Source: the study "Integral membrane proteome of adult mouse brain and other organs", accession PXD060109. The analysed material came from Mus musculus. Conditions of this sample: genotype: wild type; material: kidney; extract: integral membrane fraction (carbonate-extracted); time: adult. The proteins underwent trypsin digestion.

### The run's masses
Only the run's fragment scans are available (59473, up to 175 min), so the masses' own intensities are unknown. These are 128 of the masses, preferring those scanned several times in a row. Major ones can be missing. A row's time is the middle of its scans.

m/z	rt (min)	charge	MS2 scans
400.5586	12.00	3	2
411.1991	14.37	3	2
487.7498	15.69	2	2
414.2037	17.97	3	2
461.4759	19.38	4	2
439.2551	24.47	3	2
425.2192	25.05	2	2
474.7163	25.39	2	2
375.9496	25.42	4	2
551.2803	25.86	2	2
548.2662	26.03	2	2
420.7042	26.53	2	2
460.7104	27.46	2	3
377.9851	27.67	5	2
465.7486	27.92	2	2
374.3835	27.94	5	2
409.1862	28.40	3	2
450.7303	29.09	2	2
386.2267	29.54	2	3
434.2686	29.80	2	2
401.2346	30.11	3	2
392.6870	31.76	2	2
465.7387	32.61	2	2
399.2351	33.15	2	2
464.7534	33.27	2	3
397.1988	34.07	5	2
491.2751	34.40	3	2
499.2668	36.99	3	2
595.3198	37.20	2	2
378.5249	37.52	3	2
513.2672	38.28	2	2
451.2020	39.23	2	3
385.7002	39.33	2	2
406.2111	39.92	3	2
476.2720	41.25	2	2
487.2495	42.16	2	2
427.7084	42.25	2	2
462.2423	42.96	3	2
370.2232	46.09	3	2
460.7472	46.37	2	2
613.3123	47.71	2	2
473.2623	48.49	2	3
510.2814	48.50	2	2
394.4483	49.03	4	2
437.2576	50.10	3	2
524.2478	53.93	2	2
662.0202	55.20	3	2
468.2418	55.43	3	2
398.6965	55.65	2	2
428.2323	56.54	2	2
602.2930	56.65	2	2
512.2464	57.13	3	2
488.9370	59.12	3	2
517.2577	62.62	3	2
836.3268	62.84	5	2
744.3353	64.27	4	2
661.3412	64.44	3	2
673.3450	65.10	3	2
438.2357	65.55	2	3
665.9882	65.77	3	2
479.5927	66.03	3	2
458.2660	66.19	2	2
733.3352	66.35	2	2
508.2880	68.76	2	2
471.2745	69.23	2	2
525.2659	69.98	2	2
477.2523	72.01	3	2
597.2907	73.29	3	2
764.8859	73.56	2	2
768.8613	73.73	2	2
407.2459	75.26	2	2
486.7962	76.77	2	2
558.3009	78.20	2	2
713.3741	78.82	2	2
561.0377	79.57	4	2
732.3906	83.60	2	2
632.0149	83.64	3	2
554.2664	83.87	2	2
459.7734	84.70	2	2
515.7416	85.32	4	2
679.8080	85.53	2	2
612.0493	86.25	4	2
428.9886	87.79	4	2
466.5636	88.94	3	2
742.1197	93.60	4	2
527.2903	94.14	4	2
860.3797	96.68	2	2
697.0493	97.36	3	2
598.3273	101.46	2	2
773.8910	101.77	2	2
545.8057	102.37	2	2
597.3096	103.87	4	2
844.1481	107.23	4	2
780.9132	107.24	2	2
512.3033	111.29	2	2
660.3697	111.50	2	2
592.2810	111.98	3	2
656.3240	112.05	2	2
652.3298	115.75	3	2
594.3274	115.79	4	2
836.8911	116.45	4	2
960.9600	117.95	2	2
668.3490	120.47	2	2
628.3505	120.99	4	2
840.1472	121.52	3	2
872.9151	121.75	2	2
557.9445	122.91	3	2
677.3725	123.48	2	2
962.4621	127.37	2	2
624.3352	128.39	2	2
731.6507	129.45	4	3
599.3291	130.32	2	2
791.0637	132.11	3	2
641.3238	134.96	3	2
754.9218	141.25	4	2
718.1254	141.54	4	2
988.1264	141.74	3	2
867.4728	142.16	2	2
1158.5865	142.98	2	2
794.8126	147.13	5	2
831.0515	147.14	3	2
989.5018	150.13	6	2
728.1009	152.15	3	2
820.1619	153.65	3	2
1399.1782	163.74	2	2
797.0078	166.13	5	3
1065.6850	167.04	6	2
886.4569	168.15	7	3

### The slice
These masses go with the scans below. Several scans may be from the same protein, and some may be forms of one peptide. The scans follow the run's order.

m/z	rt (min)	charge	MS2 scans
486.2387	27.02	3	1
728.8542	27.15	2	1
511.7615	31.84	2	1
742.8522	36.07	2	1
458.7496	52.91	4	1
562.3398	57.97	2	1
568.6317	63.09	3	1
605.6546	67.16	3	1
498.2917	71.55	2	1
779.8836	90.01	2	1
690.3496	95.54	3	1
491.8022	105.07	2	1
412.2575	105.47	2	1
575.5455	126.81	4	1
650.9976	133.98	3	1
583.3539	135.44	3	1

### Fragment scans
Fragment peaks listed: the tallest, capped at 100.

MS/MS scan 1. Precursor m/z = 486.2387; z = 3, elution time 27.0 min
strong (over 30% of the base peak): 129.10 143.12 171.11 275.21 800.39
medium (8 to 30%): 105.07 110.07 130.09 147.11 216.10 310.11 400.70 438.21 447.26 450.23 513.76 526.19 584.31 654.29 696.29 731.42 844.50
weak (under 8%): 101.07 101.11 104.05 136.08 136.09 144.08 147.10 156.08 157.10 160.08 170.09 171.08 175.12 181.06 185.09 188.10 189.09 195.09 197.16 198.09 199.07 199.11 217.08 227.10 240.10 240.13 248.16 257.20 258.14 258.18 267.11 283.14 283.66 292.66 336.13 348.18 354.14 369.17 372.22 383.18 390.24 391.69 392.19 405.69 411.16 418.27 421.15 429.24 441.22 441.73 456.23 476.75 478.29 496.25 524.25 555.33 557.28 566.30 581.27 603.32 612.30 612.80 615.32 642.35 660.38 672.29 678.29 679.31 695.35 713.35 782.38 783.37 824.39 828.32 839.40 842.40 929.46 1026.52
Suggested sequence: SQQSPEGTSHGLTK
Conf.: 0.99
Source protein: ATP-binding cassette sub-family C member 2 (Abcc2, Q8VI47)
Peak labels: y1 = 147.11, y2 = 248.16, y4 = 418.27, y5 = 555.33, y6 = 642.35, y9 = 929.46, y10 = 1026.52, y10++ = 513.76, y11++ = 557.28, b2 = 216.10, y1-H2O = 129.10, y1-NH3 = 130.09, y9-H2O++ = 456.23, y12-H2O++ = 612.30, y12-NH3++ = 612.80, b2-H2O = 198.09, b2-NH3 = 199.07, b7-H2O = 696.29, a2 = 188.10, Q immonium = 101.07, K immonium = 101.11, H immonium = 110.07

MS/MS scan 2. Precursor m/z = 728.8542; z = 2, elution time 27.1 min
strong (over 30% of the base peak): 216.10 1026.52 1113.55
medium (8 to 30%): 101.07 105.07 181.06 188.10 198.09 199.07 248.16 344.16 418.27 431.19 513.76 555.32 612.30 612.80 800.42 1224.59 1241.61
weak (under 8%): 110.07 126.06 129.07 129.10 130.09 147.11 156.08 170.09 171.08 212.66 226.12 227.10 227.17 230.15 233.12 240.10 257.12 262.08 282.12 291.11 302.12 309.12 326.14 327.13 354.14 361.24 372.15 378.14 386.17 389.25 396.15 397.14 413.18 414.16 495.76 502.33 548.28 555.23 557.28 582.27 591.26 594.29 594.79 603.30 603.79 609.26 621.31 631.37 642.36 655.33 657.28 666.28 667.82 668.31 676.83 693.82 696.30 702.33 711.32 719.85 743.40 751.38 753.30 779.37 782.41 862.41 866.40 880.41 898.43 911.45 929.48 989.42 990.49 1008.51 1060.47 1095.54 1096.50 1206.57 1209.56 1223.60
Same neutral mass as scan 1, at another charge and at about the same time. Recurring here: that scan's y2, y4, y5, y6, y9, y10, y10++ and y11++.
Suggested sequence: SQQSPEGTSHGLTK
Conf.: 0.99
Source protein: ATP-binding cassette sub-family C member 2 (Abcc2, Q8VI47)
Peak labels: y1 = 147.11, y2 = 248.16, y3 = 361.24, y4 = 418.27, y5 = 555.32, y6 = 642.36, y7 = 743.40, y8 = 800.42, y9 = 929.48, y10 = 1026.52, y10++ = 513.76, y11 = 1113.55, y11++ = 557.28, y12 = 1241.61, y12++ = 621.31, b2 = 216.10, b3 = 344.16, b4 = 431.19, b12 = 1209.56, y1-H2O = 129.10, y1-NH3 = 130.09, y2-H2O = 230.15, y8-H2O = 782.41, y9-H2O = 911.45, y10-H2O = 1008.51, y11-H2O = 1095.54, y11-H2O++ = 548.28, y12-H2O = 1223.60, y12-NH3 = 1224.59, y12-H2O++ = 612.30, y12-NH3++ = 612.80, y13-NH3++ = 676.83, b2-H2O = 198.09, b2-NH3 = 199.07, b3-H2O = 326.14, b3-NH3 = 327.13, b4-H2O = 413.18, b4-NH3 = 414.16, b7-H2O = 696.30, a2 = 188.10, parent-H2O++ = 719.85, int PE = 227.10, int QQ = 257.12, int SHG = 282.12, int PEGTSH = 609.26, Q immonium = 101.07, H immonium = 110.07

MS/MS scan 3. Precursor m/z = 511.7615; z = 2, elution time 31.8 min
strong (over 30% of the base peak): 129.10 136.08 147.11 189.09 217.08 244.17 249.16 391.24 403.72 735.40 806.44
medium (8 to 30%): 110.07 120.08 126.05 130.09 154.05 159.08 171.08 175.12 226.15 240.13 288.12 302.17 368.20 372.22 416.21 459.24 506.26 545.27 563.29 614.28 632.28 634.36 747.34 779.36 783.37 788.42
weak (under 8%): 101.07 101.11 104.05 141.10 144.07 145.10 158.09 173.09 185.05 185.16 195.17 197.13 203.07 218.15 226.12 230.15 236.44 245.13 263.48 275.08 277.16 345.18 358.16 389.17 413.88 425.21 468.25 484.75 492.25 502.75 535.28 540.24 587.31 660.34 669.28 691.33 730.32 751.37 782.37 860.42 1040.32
Suggested sequence: SEATKDFPK
Conf.: 0.99
Source protein: ATP-binding cassette sub-family C member 2 (Abcc2, Q8VI47)
Peak labels: y1 = 147.11, y2 = 244.17, y3 = 391.24, y4 = 506.26, y5 = 634.36, y6 = 735.40, y6++ = 368.20, y7 = 806.44, y7++ = 403.72, y8++ = 468.25, b2 = 217.08, b3 = 288.12, b4 = 389.17, b6 = 632.28, b7 = 779.36, y1-H2O = 129.10, y1-NH3 = 130.09, y2-H2O = 226.15, y7-H2O = 788.42, y8-H2O++ = 459.24, b6-H2O = 614.28, a2 = 189.09, parent-H2O++ = 502.75, int AT-CO = 145.10, int AT = 173.09, int TK = 230.15, int FP = 245.13, int TKD = 345.18, int ATKD = 416.21, int TKDF = 492.25, K immonium = 101.11, F immonium = 120.08

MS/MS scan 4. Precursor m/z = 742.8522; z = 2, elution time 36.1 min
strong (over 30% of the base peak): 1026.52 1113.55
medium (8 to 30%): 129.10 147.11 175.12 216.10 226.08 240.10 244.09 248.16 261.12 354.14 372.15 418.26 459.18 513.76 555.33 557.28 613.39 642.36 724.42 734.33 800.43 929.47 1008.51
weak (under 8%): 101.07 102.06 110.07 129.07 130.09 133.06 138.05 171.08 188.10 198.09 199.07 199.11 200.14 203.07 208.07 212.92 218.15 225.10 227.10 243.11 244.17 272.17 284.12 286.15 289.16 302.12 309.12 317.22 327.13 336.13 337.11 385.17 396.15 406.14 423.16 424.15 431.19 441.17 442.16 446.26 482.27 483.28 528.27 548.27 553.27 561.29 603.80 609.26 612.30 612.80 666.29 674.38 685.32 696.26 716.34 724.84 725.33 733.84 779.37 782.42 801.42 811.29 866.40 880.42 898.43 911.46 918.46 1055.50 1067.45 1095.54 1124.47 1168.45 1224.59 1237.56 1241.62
Against scan 1, this peptide measures about 28.00 Da heavier. Shared peaks include scan 1's y2, y4, y5, y6, y9, y10, y10++ and y11++. Shifted by that mass: that scan's b2 to 244.09.
Suggested sequence: [Formyl]-SQQSPEGTSHGLTK
Conf.: 0.85
Source protein: ATP-binding cassette sub-family C member 2 (Abcc2, Q8VI47)
Peak labels: y1 = 147.11, y2 = 248.16, y4 = 418.26, y5 = 555.33, y6 = 642.36, y8 = 800.43, y9 = 929.47, y10 = 1026.52, y10++ = 513.76, y11 = 1113.55, y11++ = 557.28, y12 = 1241.62, b2 = 244.09, b3 = 372.15, b4 = 459.18, b10 = 1067.45, b11 = 1124.47, b12 = 1237.56, y1-H2O = 129.10, y1-NH3 = 130.09, y8-H2O = 782.42, y9-H2O = 911.46, y10-H2O = 1008.51, y11-H2O = 1095.54, y11-H2O++ = 548.27, y12-NH3 = 1224.59, y12-H2O++ = 612.30, y12-NH3++ = 612.80, b2-H2O = 226.08, b3-H2O = 354.14, b4-H2O = 441.17, b4-NH3 = 442.16, a2 = 216.10, a4 = 431.19, parent-NH3++ = 734.33, int PE-CO = 199.11, int SH = 225.10, int PE = 227.10, int PEG = 284.12, int PEGT = 385.17, int PEGTSH = 609.26, Q immonium = 101.07, E immonium = 102.06, H immonium = 110.07

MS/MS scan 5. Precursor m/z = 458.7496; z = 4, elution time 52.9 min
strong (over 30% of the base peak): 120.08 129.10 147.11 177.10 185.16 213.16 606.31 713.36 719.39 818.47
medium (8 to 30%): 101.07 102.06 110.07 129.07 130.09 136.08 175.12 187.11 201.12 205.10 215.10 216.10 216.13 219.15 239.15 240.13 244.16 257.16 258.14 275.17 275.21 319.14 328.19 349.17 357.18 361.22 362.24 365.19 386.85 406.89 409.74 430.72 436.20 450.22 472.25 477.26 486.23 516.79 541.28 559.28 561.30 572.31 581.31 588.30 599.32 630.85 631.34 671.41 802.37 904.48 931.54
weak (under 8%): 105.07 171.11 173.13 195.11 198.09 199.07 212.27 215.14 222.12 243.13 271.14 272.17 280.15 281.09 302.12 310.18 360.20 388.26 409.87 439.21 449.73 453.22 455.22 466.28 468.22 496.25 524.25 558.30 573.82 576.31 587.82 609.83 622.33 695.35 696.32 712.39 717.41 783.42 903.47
Suggested sequence: KQSQSQDVLVLEDSKK
Conf.: 0.99
Source protein: ATP-binding cassette sub-family C member 2 (Abcc2, Q8VI47)
Peak labels: y1 = 147.11, y2 = 275.21, y3 = 362.24, y4 = 477.26, y5 = 606.31, y6 = 719.39, y6++ = 360.20, y7 = 818.47, y7++ = 409.74, y8 = 931.54, y8++ = 466.28, b2 = 257.16, b4 = 472.25, b5 = 559.28, b5++ = 280.15, b7 = 802.37, y1-H2O = 129.10, y1-NH3 = 130.09, y5-H2O = 588.30, b2-H2O = 239.15, b2-NH3 = 240.13, b2-H2O++ = 120.08, b4-NH3 = 455.22, b5-H2O = 541.28, b5-H2O++ = 271.14, int DVL = 328.19, Q immonium = 101.07, E immonium = 102.06

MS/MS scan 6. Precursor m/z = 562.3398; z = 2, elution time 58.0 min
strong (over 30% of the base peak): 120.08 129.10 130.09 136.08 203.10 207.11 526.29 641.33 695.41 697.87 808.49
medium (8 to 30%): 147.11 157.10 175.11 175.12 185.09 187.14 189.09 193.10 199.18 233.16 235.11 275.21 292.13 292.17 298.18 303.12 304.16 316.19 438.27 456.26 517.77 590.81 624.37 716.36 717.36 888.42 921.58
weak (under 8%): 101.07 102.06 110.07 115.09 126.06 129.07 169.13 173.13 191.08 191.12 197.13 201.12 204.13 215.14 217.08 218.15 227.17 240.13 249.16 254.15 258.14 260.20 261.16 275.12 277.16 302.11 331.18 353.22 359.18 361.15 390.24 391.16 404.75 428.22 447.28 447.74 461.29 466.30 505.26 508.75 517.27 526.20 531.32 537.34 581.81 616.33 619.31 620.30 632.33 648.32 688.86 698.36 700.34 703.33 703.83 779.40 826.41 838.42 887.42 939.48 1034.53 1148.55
Suggested sequence: TTIIASVYKK
Conf.: 0.99
Source protein: ATP-binding cassette sub-family C member 2 (Abcc2, Q8VI47)
Peak labels: y1 = 147.11, y2 = 275.21, y3 = 438.27, y4 = 537.34, y5 = 624.37, y6 = 695.41, y7 = 808.49, y7++ = 404.75, y8 = 921.58, y8++ = 461.29, b2 = 203.10, b3 = 316.19, y1-H2O = 129.10, y1-NH3 = 130.09, b2-H2O = 185.09, b3-H2O = 298.18, a2 = 175.11, int ASV-H2O = 240.13, int ASV = 258.14, Y immonium = 136.08

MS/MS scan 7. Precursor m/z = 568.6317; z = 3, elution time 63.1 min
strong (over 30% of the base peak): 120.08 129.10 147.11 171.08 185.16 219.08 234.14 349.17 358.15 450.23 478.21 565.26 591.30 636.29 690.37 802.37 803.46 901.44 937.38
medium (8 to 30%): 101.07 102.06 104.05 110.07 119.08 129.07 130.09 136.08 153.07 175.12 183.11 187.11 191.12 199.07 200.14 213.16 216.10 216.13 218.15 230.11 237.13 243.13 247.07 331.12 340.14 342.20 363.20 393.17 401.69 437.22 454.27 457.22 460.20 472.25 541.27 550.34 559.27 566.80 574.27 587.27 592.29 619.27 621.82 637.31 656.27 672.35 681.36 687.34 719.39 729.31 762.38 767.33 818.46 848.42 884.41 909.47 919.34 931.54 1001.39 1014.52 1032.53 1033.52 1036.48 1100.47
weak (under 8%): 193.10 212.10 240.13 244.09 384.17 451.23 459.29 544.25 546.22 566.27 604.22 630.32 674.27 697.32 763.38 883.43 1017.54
Against scan 5, this peptide measures about 128.10 Da lighter. Shared peaks include scan 5's b4, b7 and y1. Moved by the same mass: that scan's y3 to 234.14 (y2 here), y4 to 349.17 (y3 here), y5 to 478.21 (y4 here), y6 to 591.30 (y5 here), y7 to 690.37 (y6 here).
Suggested sequence: KQSQSQDVLVLEDSK
Conf.: 0.99
Source protein: ATP-binding cassette sub-family C member 2 (Abcc2, Q8VI47)
Peak labels: y1 = 147.11, y2 = 234.14, y3 = 349.17, y4 = 478.21, y5 = 591.30, y6 = 690.37, y9 = 1017.54, b4 = 472.25, b6 = 687.34, b7 = 802.37, b7++ = 401.69, b8 = 901.44, b9 = 1014.52, y1-H2O = 129.10, y1-NH3 = 130.09, y2-H2O = 216.13, y4-H2O = 460.20, y5-NH3 = 574.27, y6-H2O = 672.35, b2-NH3 = 240.13, b2-H2O++ = 120.08, b5-H2O = 541.27, b7-NH3++ = 393.17, b8-H2O = 883.43, b8-NH3 = 884.41, int SQD = 331.12, int VLE = 342.20, Q immonium = 101.07, E immonium = 102.06
Probable second peptide in the scan: DMGYHVSMM[Oxidation]ADSTSR (3+, m/z 568.57): y1 = 175.12, b2 = 247.07, y3 = 363.20, y4 = 450.23, y5 = 565.26, b5 = 604.22, y6 = 636.29, y9 = 1001.39, y10 = 1100.47

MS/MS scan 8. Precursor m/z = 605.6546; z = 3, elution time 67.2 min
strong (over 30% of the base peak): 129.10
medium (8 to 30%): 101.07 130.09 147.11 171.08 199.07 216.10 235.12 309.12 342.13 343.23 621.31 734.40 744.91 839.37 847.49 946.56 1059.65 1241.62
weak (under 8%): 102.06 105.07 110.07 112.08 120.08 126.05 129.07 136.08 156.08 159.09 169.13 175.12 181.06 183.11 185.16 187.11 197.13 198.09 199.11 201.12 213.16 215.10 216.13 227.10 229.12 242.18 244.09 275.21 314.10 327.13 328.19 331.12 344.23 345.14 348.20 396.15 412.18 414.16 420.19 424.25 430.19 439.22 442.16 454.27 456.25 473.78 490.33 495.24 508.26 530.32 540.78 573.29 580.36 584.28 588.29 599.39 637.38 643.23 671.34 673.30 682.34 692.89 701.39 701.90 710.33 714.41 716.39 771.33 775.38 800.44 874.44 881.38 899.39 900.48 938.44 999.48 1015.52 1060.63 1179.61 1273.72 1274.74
Suggested sequence: [Gln->pyro-Glu]-QSQSQDVLVLEDSKKK
Conf.: 0.99
Source protein: ATP-binding cassette sub-family C member 2 (Abcc2, Q8VI47)
Peak labels: y1 = 147.11, y2 = 275.21, y4 = 490.33, y6 = 734.40, y7 = 847.49, y7++ = 424.25, y8 = 946.56, y8++ = 473.78, y9 = 1059.65, y9++ = 530.32, y11 = 1273.72, y11++ = 637.38, y12++ = 701.39, y13++ = 744.91, b2 = 199.07, b3 = 327.13, b4 = 414.16, y1-H2O = 129.10, y1-NH3 = 130.09, y6-H2O = 716.39, y12-NH3++ = 692.89, y14-NH3++ = 800.44, b2-H2O = 181.06, b3-H2O = 309.12, b4-H2O = 396.15, a2 = 171.08, int DVL = 328.19, int SQD = 331.12, int SQDV = 430.19, Q immonium = 101.07, E immonium = 102.06

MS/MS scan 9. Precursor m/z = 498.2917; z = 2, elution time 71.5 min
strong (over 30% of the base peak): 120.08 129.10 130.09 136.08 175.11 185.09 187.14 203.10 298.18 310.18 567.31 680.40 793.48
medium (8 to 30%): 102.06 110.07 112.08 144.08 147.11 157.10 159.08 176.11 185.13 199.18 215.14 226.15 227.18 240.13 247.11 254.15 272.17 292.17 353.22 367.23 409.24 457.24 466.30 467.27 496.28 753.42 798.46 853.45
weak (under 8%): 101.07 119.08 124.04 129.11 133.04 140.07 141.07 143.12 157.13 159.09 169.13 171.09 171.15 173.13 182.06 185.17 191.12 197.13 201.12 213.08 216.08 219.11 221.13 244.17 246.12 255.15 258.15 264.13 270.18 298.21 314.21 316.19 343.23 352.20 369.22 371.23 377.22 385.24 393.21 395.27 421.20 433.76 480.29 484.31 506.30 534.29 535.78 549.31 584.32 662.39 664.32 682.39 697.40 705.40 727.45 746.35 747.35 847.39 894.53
Against scan 6, this peptide measures about 128.10 Da lighter. The peaks in common include that scan's b2, b3 and y1. Moved by the same mass: that scan's y3 to 310.18 (y2 here), y4 to 409.24 (y3 here), y5 to 496.28 (y4 here), y6 to 567.31 (y5 here), y7 to 680.40 (y6 here).
Suggested sequence: TTIIASVYK
Conf.: 0.99
Source protein: ATP-binding cassette sub-family C member 2 (Abcc2, Q8VI47)
Peak labels: y1 = 147.11, y2 = 310.18, y3 = 409.24, y4 = 496.28, y5 = 567.31, y6 = 680.40, y7 = 793.48, y8 = 894.53, b2 = 203.10, b3 = 316.19, y1-H2O = 129.10, y1-NH3 = 130.09, y2-H2O = 292.17, y5-H2O = 549.31, y6-H2O = 662.39, b2-H2O = 185.09, b3-H2O = 298.18, a2 = 175.11, int AS-H2O = 141.07, int IA-CO = 157.13, int AS = 159.08, int IA = 185.13, int TI-CO = 187.14, int TI-H2O = 197.13, int II-CO = 199.18, int TI = 215.14, int II = 227.18, int ASV-H2O = 240.13, int ASV = 258.15, int IIA = 298.21, int IIAS = 385.24, int ASVY = 421.20, Y immonium = 136.08

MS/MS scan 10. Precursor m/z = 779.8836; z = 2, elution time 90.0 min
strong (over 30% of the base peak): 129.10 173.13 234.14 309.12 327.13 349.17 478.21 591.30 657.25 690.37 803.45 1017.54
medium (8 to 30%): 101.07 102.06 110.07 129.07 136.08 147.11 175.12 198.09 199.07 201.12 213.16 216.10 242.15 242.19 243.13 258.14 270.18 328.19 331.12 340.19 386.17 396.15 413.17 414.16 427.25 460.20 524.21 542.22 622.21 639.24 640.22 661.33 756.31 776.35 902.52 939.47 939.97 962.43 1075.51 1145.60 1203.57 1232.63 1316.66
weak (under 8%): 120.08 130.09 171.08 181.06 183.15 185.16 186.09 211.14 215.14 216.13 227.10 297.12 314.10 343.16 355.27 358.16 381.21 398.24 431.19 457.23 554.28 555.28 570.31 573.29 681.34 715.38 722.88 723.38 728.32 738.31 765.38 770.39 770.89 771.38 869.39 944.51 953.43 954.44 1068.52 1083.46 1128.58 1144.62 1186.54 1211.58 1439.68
Compared with scan 8, this peptide measures about 256.19 Da lighter. Shared peaks include scan 8's b2, b3, b4 and y1. Moved by the same mass: that scan's y4 to 234.14 (y2 here), y6 to 478.21 (y4 here), y7 to 591.30 (y5 here), y8 to 690.37 (y6 here), y9 to 803.45 (y7 here).
Suggested sequence: [Gln->pyro-Glu]-QSQSQDVLVLEDSK
Conf.: 0.99
Source protein: ATP-binding cassette sub-family C member 2 (Abcc2, Q8VI47)
Peak labels: y1 = 147.11, y2 = 234.14, y3 = 349.17, y4 = 478.21, y5 = 591.30, y6 = 690.37, y7 = 803.45, y8 = 902.52, y9 = 1017.54, y10 = 1145.60, y11 = 1232.63, b2 = 199.07, b3 = 327.13, b4 = 414.16, b5 = 542.22, b6 = 657.25, b7 = 756.31, y1-H2O = 129.10, y1-NH3 = 130.09, y2-H2O = 216.13, y4-H2O = 460.20, y5-H2O = 573.29, y10-NH3 = 1128.58, b2-H2O = 181.06, b3-H2O = 309.12, b4-H2O = 396.15, b5-H2O = 524.21, b6-H2O = 639.24, b6-NH3 = 640.22, b7-H2O = 738.31, a2 = 171.08, a4 = 386.17, a7 = 728.32, parent-NH3++ = 771.38, int VL-CO = 185.16, int SQ-H2O = 198.09, int VL = 213.16, int LE-CO = 215.14, int SQ = 216.10, int LE = 243.13, int DVL = 328.19, int SQD = 331.12, int QDV = 343.16, int LED = 358.16, int DVLV = 427.25, int SQSQ = 431.19, int VLED = 457.23, Q immonium = 101.07, E immonium = 102.06

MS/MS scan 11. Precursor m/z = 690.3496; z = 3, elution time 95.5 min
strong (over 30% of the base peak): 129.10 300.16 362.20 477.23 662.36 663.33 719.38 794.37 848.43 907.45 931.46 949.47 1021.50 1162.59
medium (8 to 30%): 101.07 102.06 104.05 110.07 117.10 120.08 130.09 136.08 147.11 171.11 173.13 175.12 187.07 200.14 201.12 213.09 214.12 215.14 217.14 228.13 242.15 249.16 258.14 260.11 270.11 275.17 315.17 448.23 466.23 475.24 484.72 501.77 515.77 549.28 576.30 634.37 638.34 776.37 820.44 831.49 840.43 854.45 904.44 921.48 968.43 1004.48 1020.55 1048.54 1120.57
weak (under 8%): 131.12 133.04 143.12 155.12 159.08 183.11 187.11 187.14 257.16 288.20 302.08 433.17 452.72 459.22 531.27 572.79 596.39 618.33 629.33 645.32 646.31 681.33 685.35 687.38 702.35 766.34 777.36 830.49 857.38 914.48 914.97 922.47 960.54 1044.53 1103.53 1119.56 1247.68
Suggested sequence: RQYTIGETVNLMSVDSQK
Conf.: 0.99
Source protein: ATP-binding cassette sub-family C member 2 (Abcc2, Q8VI47)
Peak labels: y1 = 147.11, y2 = 275.17, y3 = 362.20, y4 = 477.23, y5 = 576.30, y6 = 663.33, y7 = 794.37, y8 = 907.45, y9 = 1021.50, y10 = 1120.57, b3 = 448.23, b4 = 549.28, b5 = 662.36, b6 = 719.38, b7 = 848.43, b8 = 949.47, b8++ = 475.24, b9 = 1048.54, b10 = 1162.59, b11++ = 638.34, y1-H2O = 129.10, y1-NH3 = 130.09, y2-H2O = 257.16, y2-NH3 = 258.14, y4-H2O = 459.22, y7-H2O = 776.37, y9-NH3 = 1004.48, y10-NH3 = 1103.53, b4-H2O = 531.27, b8-H2O = 931.46, b8-H2O++ = 466.23, b9-H2O++ = 515.77, b10-H2O++ = 572.79, b11-H2O++ = 629.33, a5 = 634.37, a8 = 921.48, a9 = 1020.55, int IG-CO = 143.12, int GE-CO = 159.08, int IG = 171.11, int TV-CO = 173.13, int TV-H2O = 183.11, int GE = 187.07, int SV = 187.11, int TI-CO = 187.14, int NL-CO = 200.14, int TV = 201.12, int VN = 214.12, int TI = 215.14, int NL = 228.13, int IGE = 300.16, int TVN = 315.17, int MSVD = 433.17, Q immonium = 101.07, E immonium = 102.06, M immonium = 104.05, Y immonium = 136.08

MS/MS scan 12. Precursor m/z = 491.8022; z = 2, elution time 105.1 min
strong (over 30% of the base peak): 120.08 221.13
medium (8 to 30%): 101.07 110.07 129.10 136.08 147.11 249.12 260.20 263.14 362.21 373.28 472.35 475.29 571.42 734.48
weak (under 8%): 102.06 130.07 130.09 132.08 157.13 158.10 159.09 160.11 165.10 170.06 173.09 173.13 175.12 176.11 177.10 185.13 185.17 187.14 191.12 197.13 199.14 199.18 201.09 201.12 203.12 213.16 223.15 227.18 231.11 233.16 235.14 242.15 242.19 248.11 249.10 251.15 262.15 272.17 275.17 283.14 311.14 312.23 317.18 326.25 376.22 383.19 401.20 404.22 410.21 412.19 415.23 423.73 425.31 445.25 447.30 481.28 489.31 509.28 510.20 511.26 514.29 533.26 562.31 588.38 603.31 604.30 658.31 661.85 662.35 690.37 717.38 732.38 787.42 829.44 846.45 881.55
Suggested sequence: TFYVVILK
Conf.: 0.99
Source protein: ATP-binding cassette sub-family C member 2 (Abcc2, Q8VI47)
Peak labels: y1 = 147.11, y2 = 260.20, y3 = 373.28, y4 = 472.35, y5 = 571.42, y6 = 734.48, y7 = 881.55, b2 = 249.12, b3 = 412.19, b4 = 511.26, y1-H2O = 129.10, y1-NH3 = 130.09, y2-H2O = 242.19, b2-H2O = 231.11, a2 = 221.13, int VI-CO = 185.17, int VV = 199.14, int IL-CO = 199.18, int VI = 213.16, int IL = 227.18, int YV-CO = 235.14, int YV = 263.14, int FY-CO = 283.14, int FY = 311.14, int VVI = 312.23, int VIL = 326.25, int YVV = 362.21, int FYV = 410.21, int VVIL = 425.31, int YVVI = 475.29, int FYVV = 509.28, F immonium = 120.08, Y immonium = 136.08

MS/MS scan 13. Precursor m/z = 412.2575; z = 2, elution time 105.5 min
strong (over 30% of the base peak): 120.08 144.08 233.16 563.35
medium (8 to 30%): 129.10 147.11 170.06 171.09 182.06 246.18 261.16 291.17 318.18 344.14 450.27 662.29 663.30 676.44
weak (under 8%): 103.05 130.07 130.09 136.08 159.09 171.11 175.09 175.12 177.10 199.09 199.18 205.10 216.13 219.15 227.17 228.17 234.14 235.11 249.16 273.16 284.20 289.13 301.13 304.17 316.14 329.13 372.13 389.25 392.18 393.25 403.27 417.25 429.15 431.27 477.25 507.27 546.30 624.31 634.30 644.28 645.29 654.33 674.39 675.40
Suggested sequence: FLIGFVK
Conf.: 0.99
Source protein: ATP-binding cassette sub-family C member 2 (Abcc2, Q8VI47)
Peak labels: y1 = 147.11, y2 = 246.18, y3 = 393.25, y4 = 450.27, y5 = 563.35, y6 = 676.44, b2 = 261.16, b4 = 431.27, y1-H2O = 129.10, y1-NH3 = 130.09, y2-H2O = 228.17, a2 = 233.16, a4 = 403.27, int IG = 171.11, int GF-CO = 177.10, int LI-CO = 199.18, int GF = 205.10, int LI = 227.17, int LIG = 284.20, int GFV = 304.17, int IGF = 318.18, int IGFV = 417.25, F immonium = 120.08

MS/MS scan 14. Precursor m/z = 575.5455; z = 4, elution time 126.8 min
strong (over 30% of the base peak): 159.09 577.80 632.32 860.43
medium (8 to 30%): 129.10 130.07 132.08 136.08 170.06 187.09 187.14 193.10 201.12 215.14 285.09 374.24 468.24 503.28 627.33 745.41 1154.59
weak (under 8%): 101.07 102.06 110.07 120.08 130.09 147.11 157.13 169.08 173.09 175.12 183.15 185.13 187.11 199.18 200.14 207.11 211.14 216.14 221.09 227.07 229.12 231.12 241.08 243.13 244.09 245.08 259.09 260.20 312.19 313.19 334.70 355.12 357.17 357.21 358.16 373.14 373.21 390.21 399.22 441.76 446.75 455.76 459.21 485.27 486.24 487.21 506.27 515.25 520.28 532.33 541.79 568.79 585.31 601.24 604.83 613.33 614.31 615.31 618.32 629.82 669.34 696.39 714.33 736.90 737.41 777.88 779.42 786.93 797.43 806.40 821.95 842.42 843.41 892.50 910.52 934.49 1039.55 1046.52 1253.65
Suggested sequence: GYKHPLTIEDVWDIEENLK
Conf.: 0.99
Source protein: ATP-binding cassette sub-family C member 2 (Abcc2, Q8VI47)
Peak labels: y1 = 147.11, y2 = 260.20, y3 = 374.24, y4 = 503.28, y5 = 632.32, y6 = 745.41, y6++ = 373.21, y7 = 860.43, y8 = 1046.52, b2 = 221.09, b4 = 486.24, b7 = 797.43, b7++ = 399.22, b8 = 910.52, b8++ = 455.76, b9 = 1039.55, b9++ = 520.28, b10 = 1154.59, b10++ = 577.80, b11 = 1253.65, b11++ = 627.33, b13++ = 777.88, y1-H2O = 129.10, y1-NH3 = 130.09, y3-NH3 = 357.21, y4-H2O = 485.27, y5-H2O = 614.31, y7-H2O = 842.42, y7-NH3 = 843.41, y8-NH3++ = 515.25, b4-H2O = 468.24, b7-H2O = 779.42, b7-H2O++ = 390.21, b8-H2O = 892.50, b8-H2O++ = 446.75, b10-H2O++ = 568.79, b11-H2O++ = 618.32, a2 = 193.10, int PL-CO = 183.15, int LT-CO = 187.14, int DI-CO = 201.12, int PL = 211.14, int LT = 215.14, int ED-H2O = 227.07, int DI = 229.12, int EE-H2O = 241.08, int IE = 243.13, int EN = 244.09, int ED = 245.08, int EE = 259.09, int PLT = 312.19, int EEN-H2O = 355.12, int IED = 358.16, int EEN = 373.14, int TIED = 459.21, int DIEE = 487.21, int PLTIED = 669.34, E immonium = 102.06, H immonium = 110.07, Y immonium = 136.08, W immonium = 159.09

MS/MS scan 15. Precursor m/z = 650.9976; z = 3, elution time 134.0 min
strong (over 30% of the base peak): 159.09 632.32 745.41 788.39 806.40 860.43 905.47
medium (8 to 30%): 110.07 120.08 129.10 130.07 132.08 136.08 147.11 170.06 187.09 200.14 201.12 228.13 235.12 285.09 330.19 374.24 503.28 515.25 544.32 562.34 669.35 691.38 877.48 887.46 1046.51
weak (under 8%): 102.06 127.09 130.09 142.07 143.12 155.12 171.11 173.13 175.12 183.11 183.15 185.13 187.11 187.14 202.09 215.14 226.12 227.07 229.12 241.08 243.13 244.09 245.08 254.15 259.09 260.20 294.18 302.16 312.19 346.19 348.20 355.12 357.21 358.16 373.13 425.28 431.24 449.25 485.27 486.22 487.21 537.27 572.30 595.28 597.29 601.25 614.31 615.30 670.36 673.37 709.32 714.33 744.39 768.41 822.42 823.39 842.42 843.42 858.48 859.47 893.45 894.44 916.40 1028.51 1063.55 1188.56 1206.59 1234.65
Compared with scan 14, this peptide measures about 348.18 Da lighter. Recurring here: that scan's y1, y2, y3, y4, y5, y6, y7 and y8. Moved by the same mass, divided by the ion's charge: scan 14's b7 to 449.25 (b4 here), b8 to 562.34 (b5 here), b9 to 691.38 (b6 here), b9++ to 346.19 (b6++ here), b10 to 806.40 (b7 here).
Suggested sequence: HPLTIEDVWDIEENLK
Conf.: 0.99
Source protein: ATP-binding cassette sub-family C member 2 (Abcc2, Q8VI47)
Peak labels: y1 = 147.11, y2 = 260.20, y3 = 374.24, y4 = 503.28, y5 = 632.32, y6 = 745.41, y7 = 860.43, y8 = 1046.51, b2 = 235.12, b3 = 348.20, b4 = 449.25, b5 = 562.34, b6 = 691.38, b6++ = 346.19, b7 = 806.40, b8 = 905.47, b10 = 1206.59, y1-H2O = 129.10, y1-NH3 = 130.09, y3-NH3 = 357.21, y4-H2O = 485.27, y5-H2O = 614.31, y5-NH3 = 615.30, y7-H2O = 842.42, y8-H2O = 1028.51, y8-NH3++ = 515.25, b3-H2O = 330.19, b4-H2O = 431.24, b5-H2O = 544.32, b6-H2O = 673.37, b7-H2O = 788.39, b8-H2O = 887.46, b9-H2O++ = 537.27, b10-H2O = 1188.56, a8 = 877.48, int LT-CO = 187.14, int NL-CO = 200.14, int DI-CO = 201.12, int LT = 215.14, int ED-H2O = 227.07, int NL = 228.13, int DI = 229.12, int EE-H2O = 241.08, int IE = 243.13, int EN = 244.09, int ED = 245.08, int EE = 259.09, int PLT-H2O = 294.18, int PLT = 312.19, int EEN-H2O = 355.12, int IED = 358.16, int EEN = 373.13, int PLTI = 425.28, int IEEN = 486.22, int DIEE = 487.21, int PLTIED = 669.35, E immonium = 102.06, H immonium = 110.07, W immonium = 159.09, y7-H2O 13C = 843.42

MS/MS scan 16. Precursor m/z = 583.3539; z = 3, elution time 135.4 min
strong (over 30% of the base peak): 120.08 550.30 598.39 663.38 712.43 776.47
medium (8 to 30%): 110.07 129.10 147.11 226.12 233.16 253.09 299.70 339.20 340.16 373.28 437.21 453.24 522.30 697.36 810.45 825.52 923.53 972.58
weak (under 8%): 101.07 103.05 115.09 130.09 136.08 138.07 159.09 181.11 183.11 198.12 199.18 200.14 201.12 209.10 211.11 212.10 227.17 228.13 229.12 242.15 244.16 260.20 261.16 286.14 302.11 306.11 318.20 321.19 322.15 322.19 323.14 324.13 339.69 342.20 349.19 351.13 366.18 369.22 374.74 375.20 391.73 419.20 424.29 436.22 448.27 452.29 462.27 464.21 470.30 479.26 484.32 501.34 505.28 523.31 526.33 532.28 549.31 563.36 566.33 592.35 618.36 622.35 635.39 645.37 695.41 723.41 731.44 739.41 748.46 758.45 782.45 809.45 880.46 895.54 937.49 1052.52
Suggested sequence: LAHDILLFLNPQLLK
Conf.: 0.99
Source protein: ATP-binding cassette sub-family C member 2 (Abcc2, Q8VI47)
Peak labels: y1 = 147.11, y2 = 260.20, y3 = 373.28, y4 = 501.34, y5 = 598.39, y5++ = 299.70, y6 = 712.43, y7 = 825.52, y8 = 972.58, b3 = 322.19, b4 = 437.21, b5 = 550.30, b6 = 663.38, b7 = 776.47, b8 = 923.53, b8++ = 462.27, y1-H2O = 129.10, y1-NH3 = 130.09, y4-NH3 = 484.32, y6-NH3 = 695.41, b5-H2O = 532.28, b6-H2O = 645.37, b7-H2O = 758.45, a5 = 522.30, a6 = 635.39, a8 = 895.54, int AH-CO = 181.11, int PQ-CO = 198.12, int IL-CO = 199.18, int LN-CO = 200.14, int DI-CO = 201.12, int AH = 209.10, int NP = 212.10, int PQ = 226.12, int IL = 227.17, int LN = 228.13, int DI = 229.12, int LF-CO = 233.16, int QL = 242.15, int HD = 253.09, int LF = 261.16, int AHD = 324.13, int PQL = 339.20, int NPQ = 340.16, int DIL = 342.20, int HDI = 366.18, int FLN = 375.20, int PQLL = 452.29, int HDIL = 479.26, Q immonium = 101.07, H immonium = 110.07, F immonium = 120.08

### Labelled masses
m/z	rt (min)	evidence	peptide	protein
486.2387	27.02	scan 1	SQQSPEGTSHGLTK	Abcc2
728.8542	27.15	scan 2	SQQSPEGTSHGLTK	Abcc2
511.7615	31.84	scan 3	SEATKDFPK	Abcc2
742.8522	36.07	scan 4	[Formyl]-SQQSPEGTSHGLTK	Abcc2
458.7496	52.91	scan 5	KQSQSQDVLVLEDSKK	Abcc2
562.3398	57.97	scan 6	TTIIASVYKK	Abcc2
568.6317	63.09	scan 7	KQSQSQDVLVLEDSK	Abcc2
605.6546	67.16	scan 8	[Gln->pyro-Glu]-QSQSQDVLVLEDSKKK	Abcc2
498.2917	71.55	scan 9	TTIIASVYK	Abcc2
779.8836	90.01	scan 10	[Gln->pyro-Glu]-QSQSQDVLVLEDSK	Abcc2
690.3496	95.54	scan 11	RQYTIGETVNLMSVDSQK	Abcc2
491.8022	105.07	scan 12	TFYVVILK	Abcc2
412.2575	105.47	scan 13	FLIGFVK	Abcc2
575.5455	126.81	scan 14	GYKHPLTIEDVWDIEENLK	Abcc2
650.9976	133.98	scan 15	HPLTIEDVWDIEENLK	Abcc2
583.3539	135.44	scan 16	LAHDILLFLNPQLLK	Abcc2

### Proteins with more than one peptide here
- Scans 1, 2, 3, 4, 5, 6, 7, 8, 9, 10, 11, 12, 13, 14, 15 and 16: 14 peptides of ATP-binding cassette sub-family C member 2 (Abcc2, Q8VI47). These scans cover residues 215-233, 263-293, 297-305, 315-322, 328-349, 392-401 and 411-428 of its 1543 residues.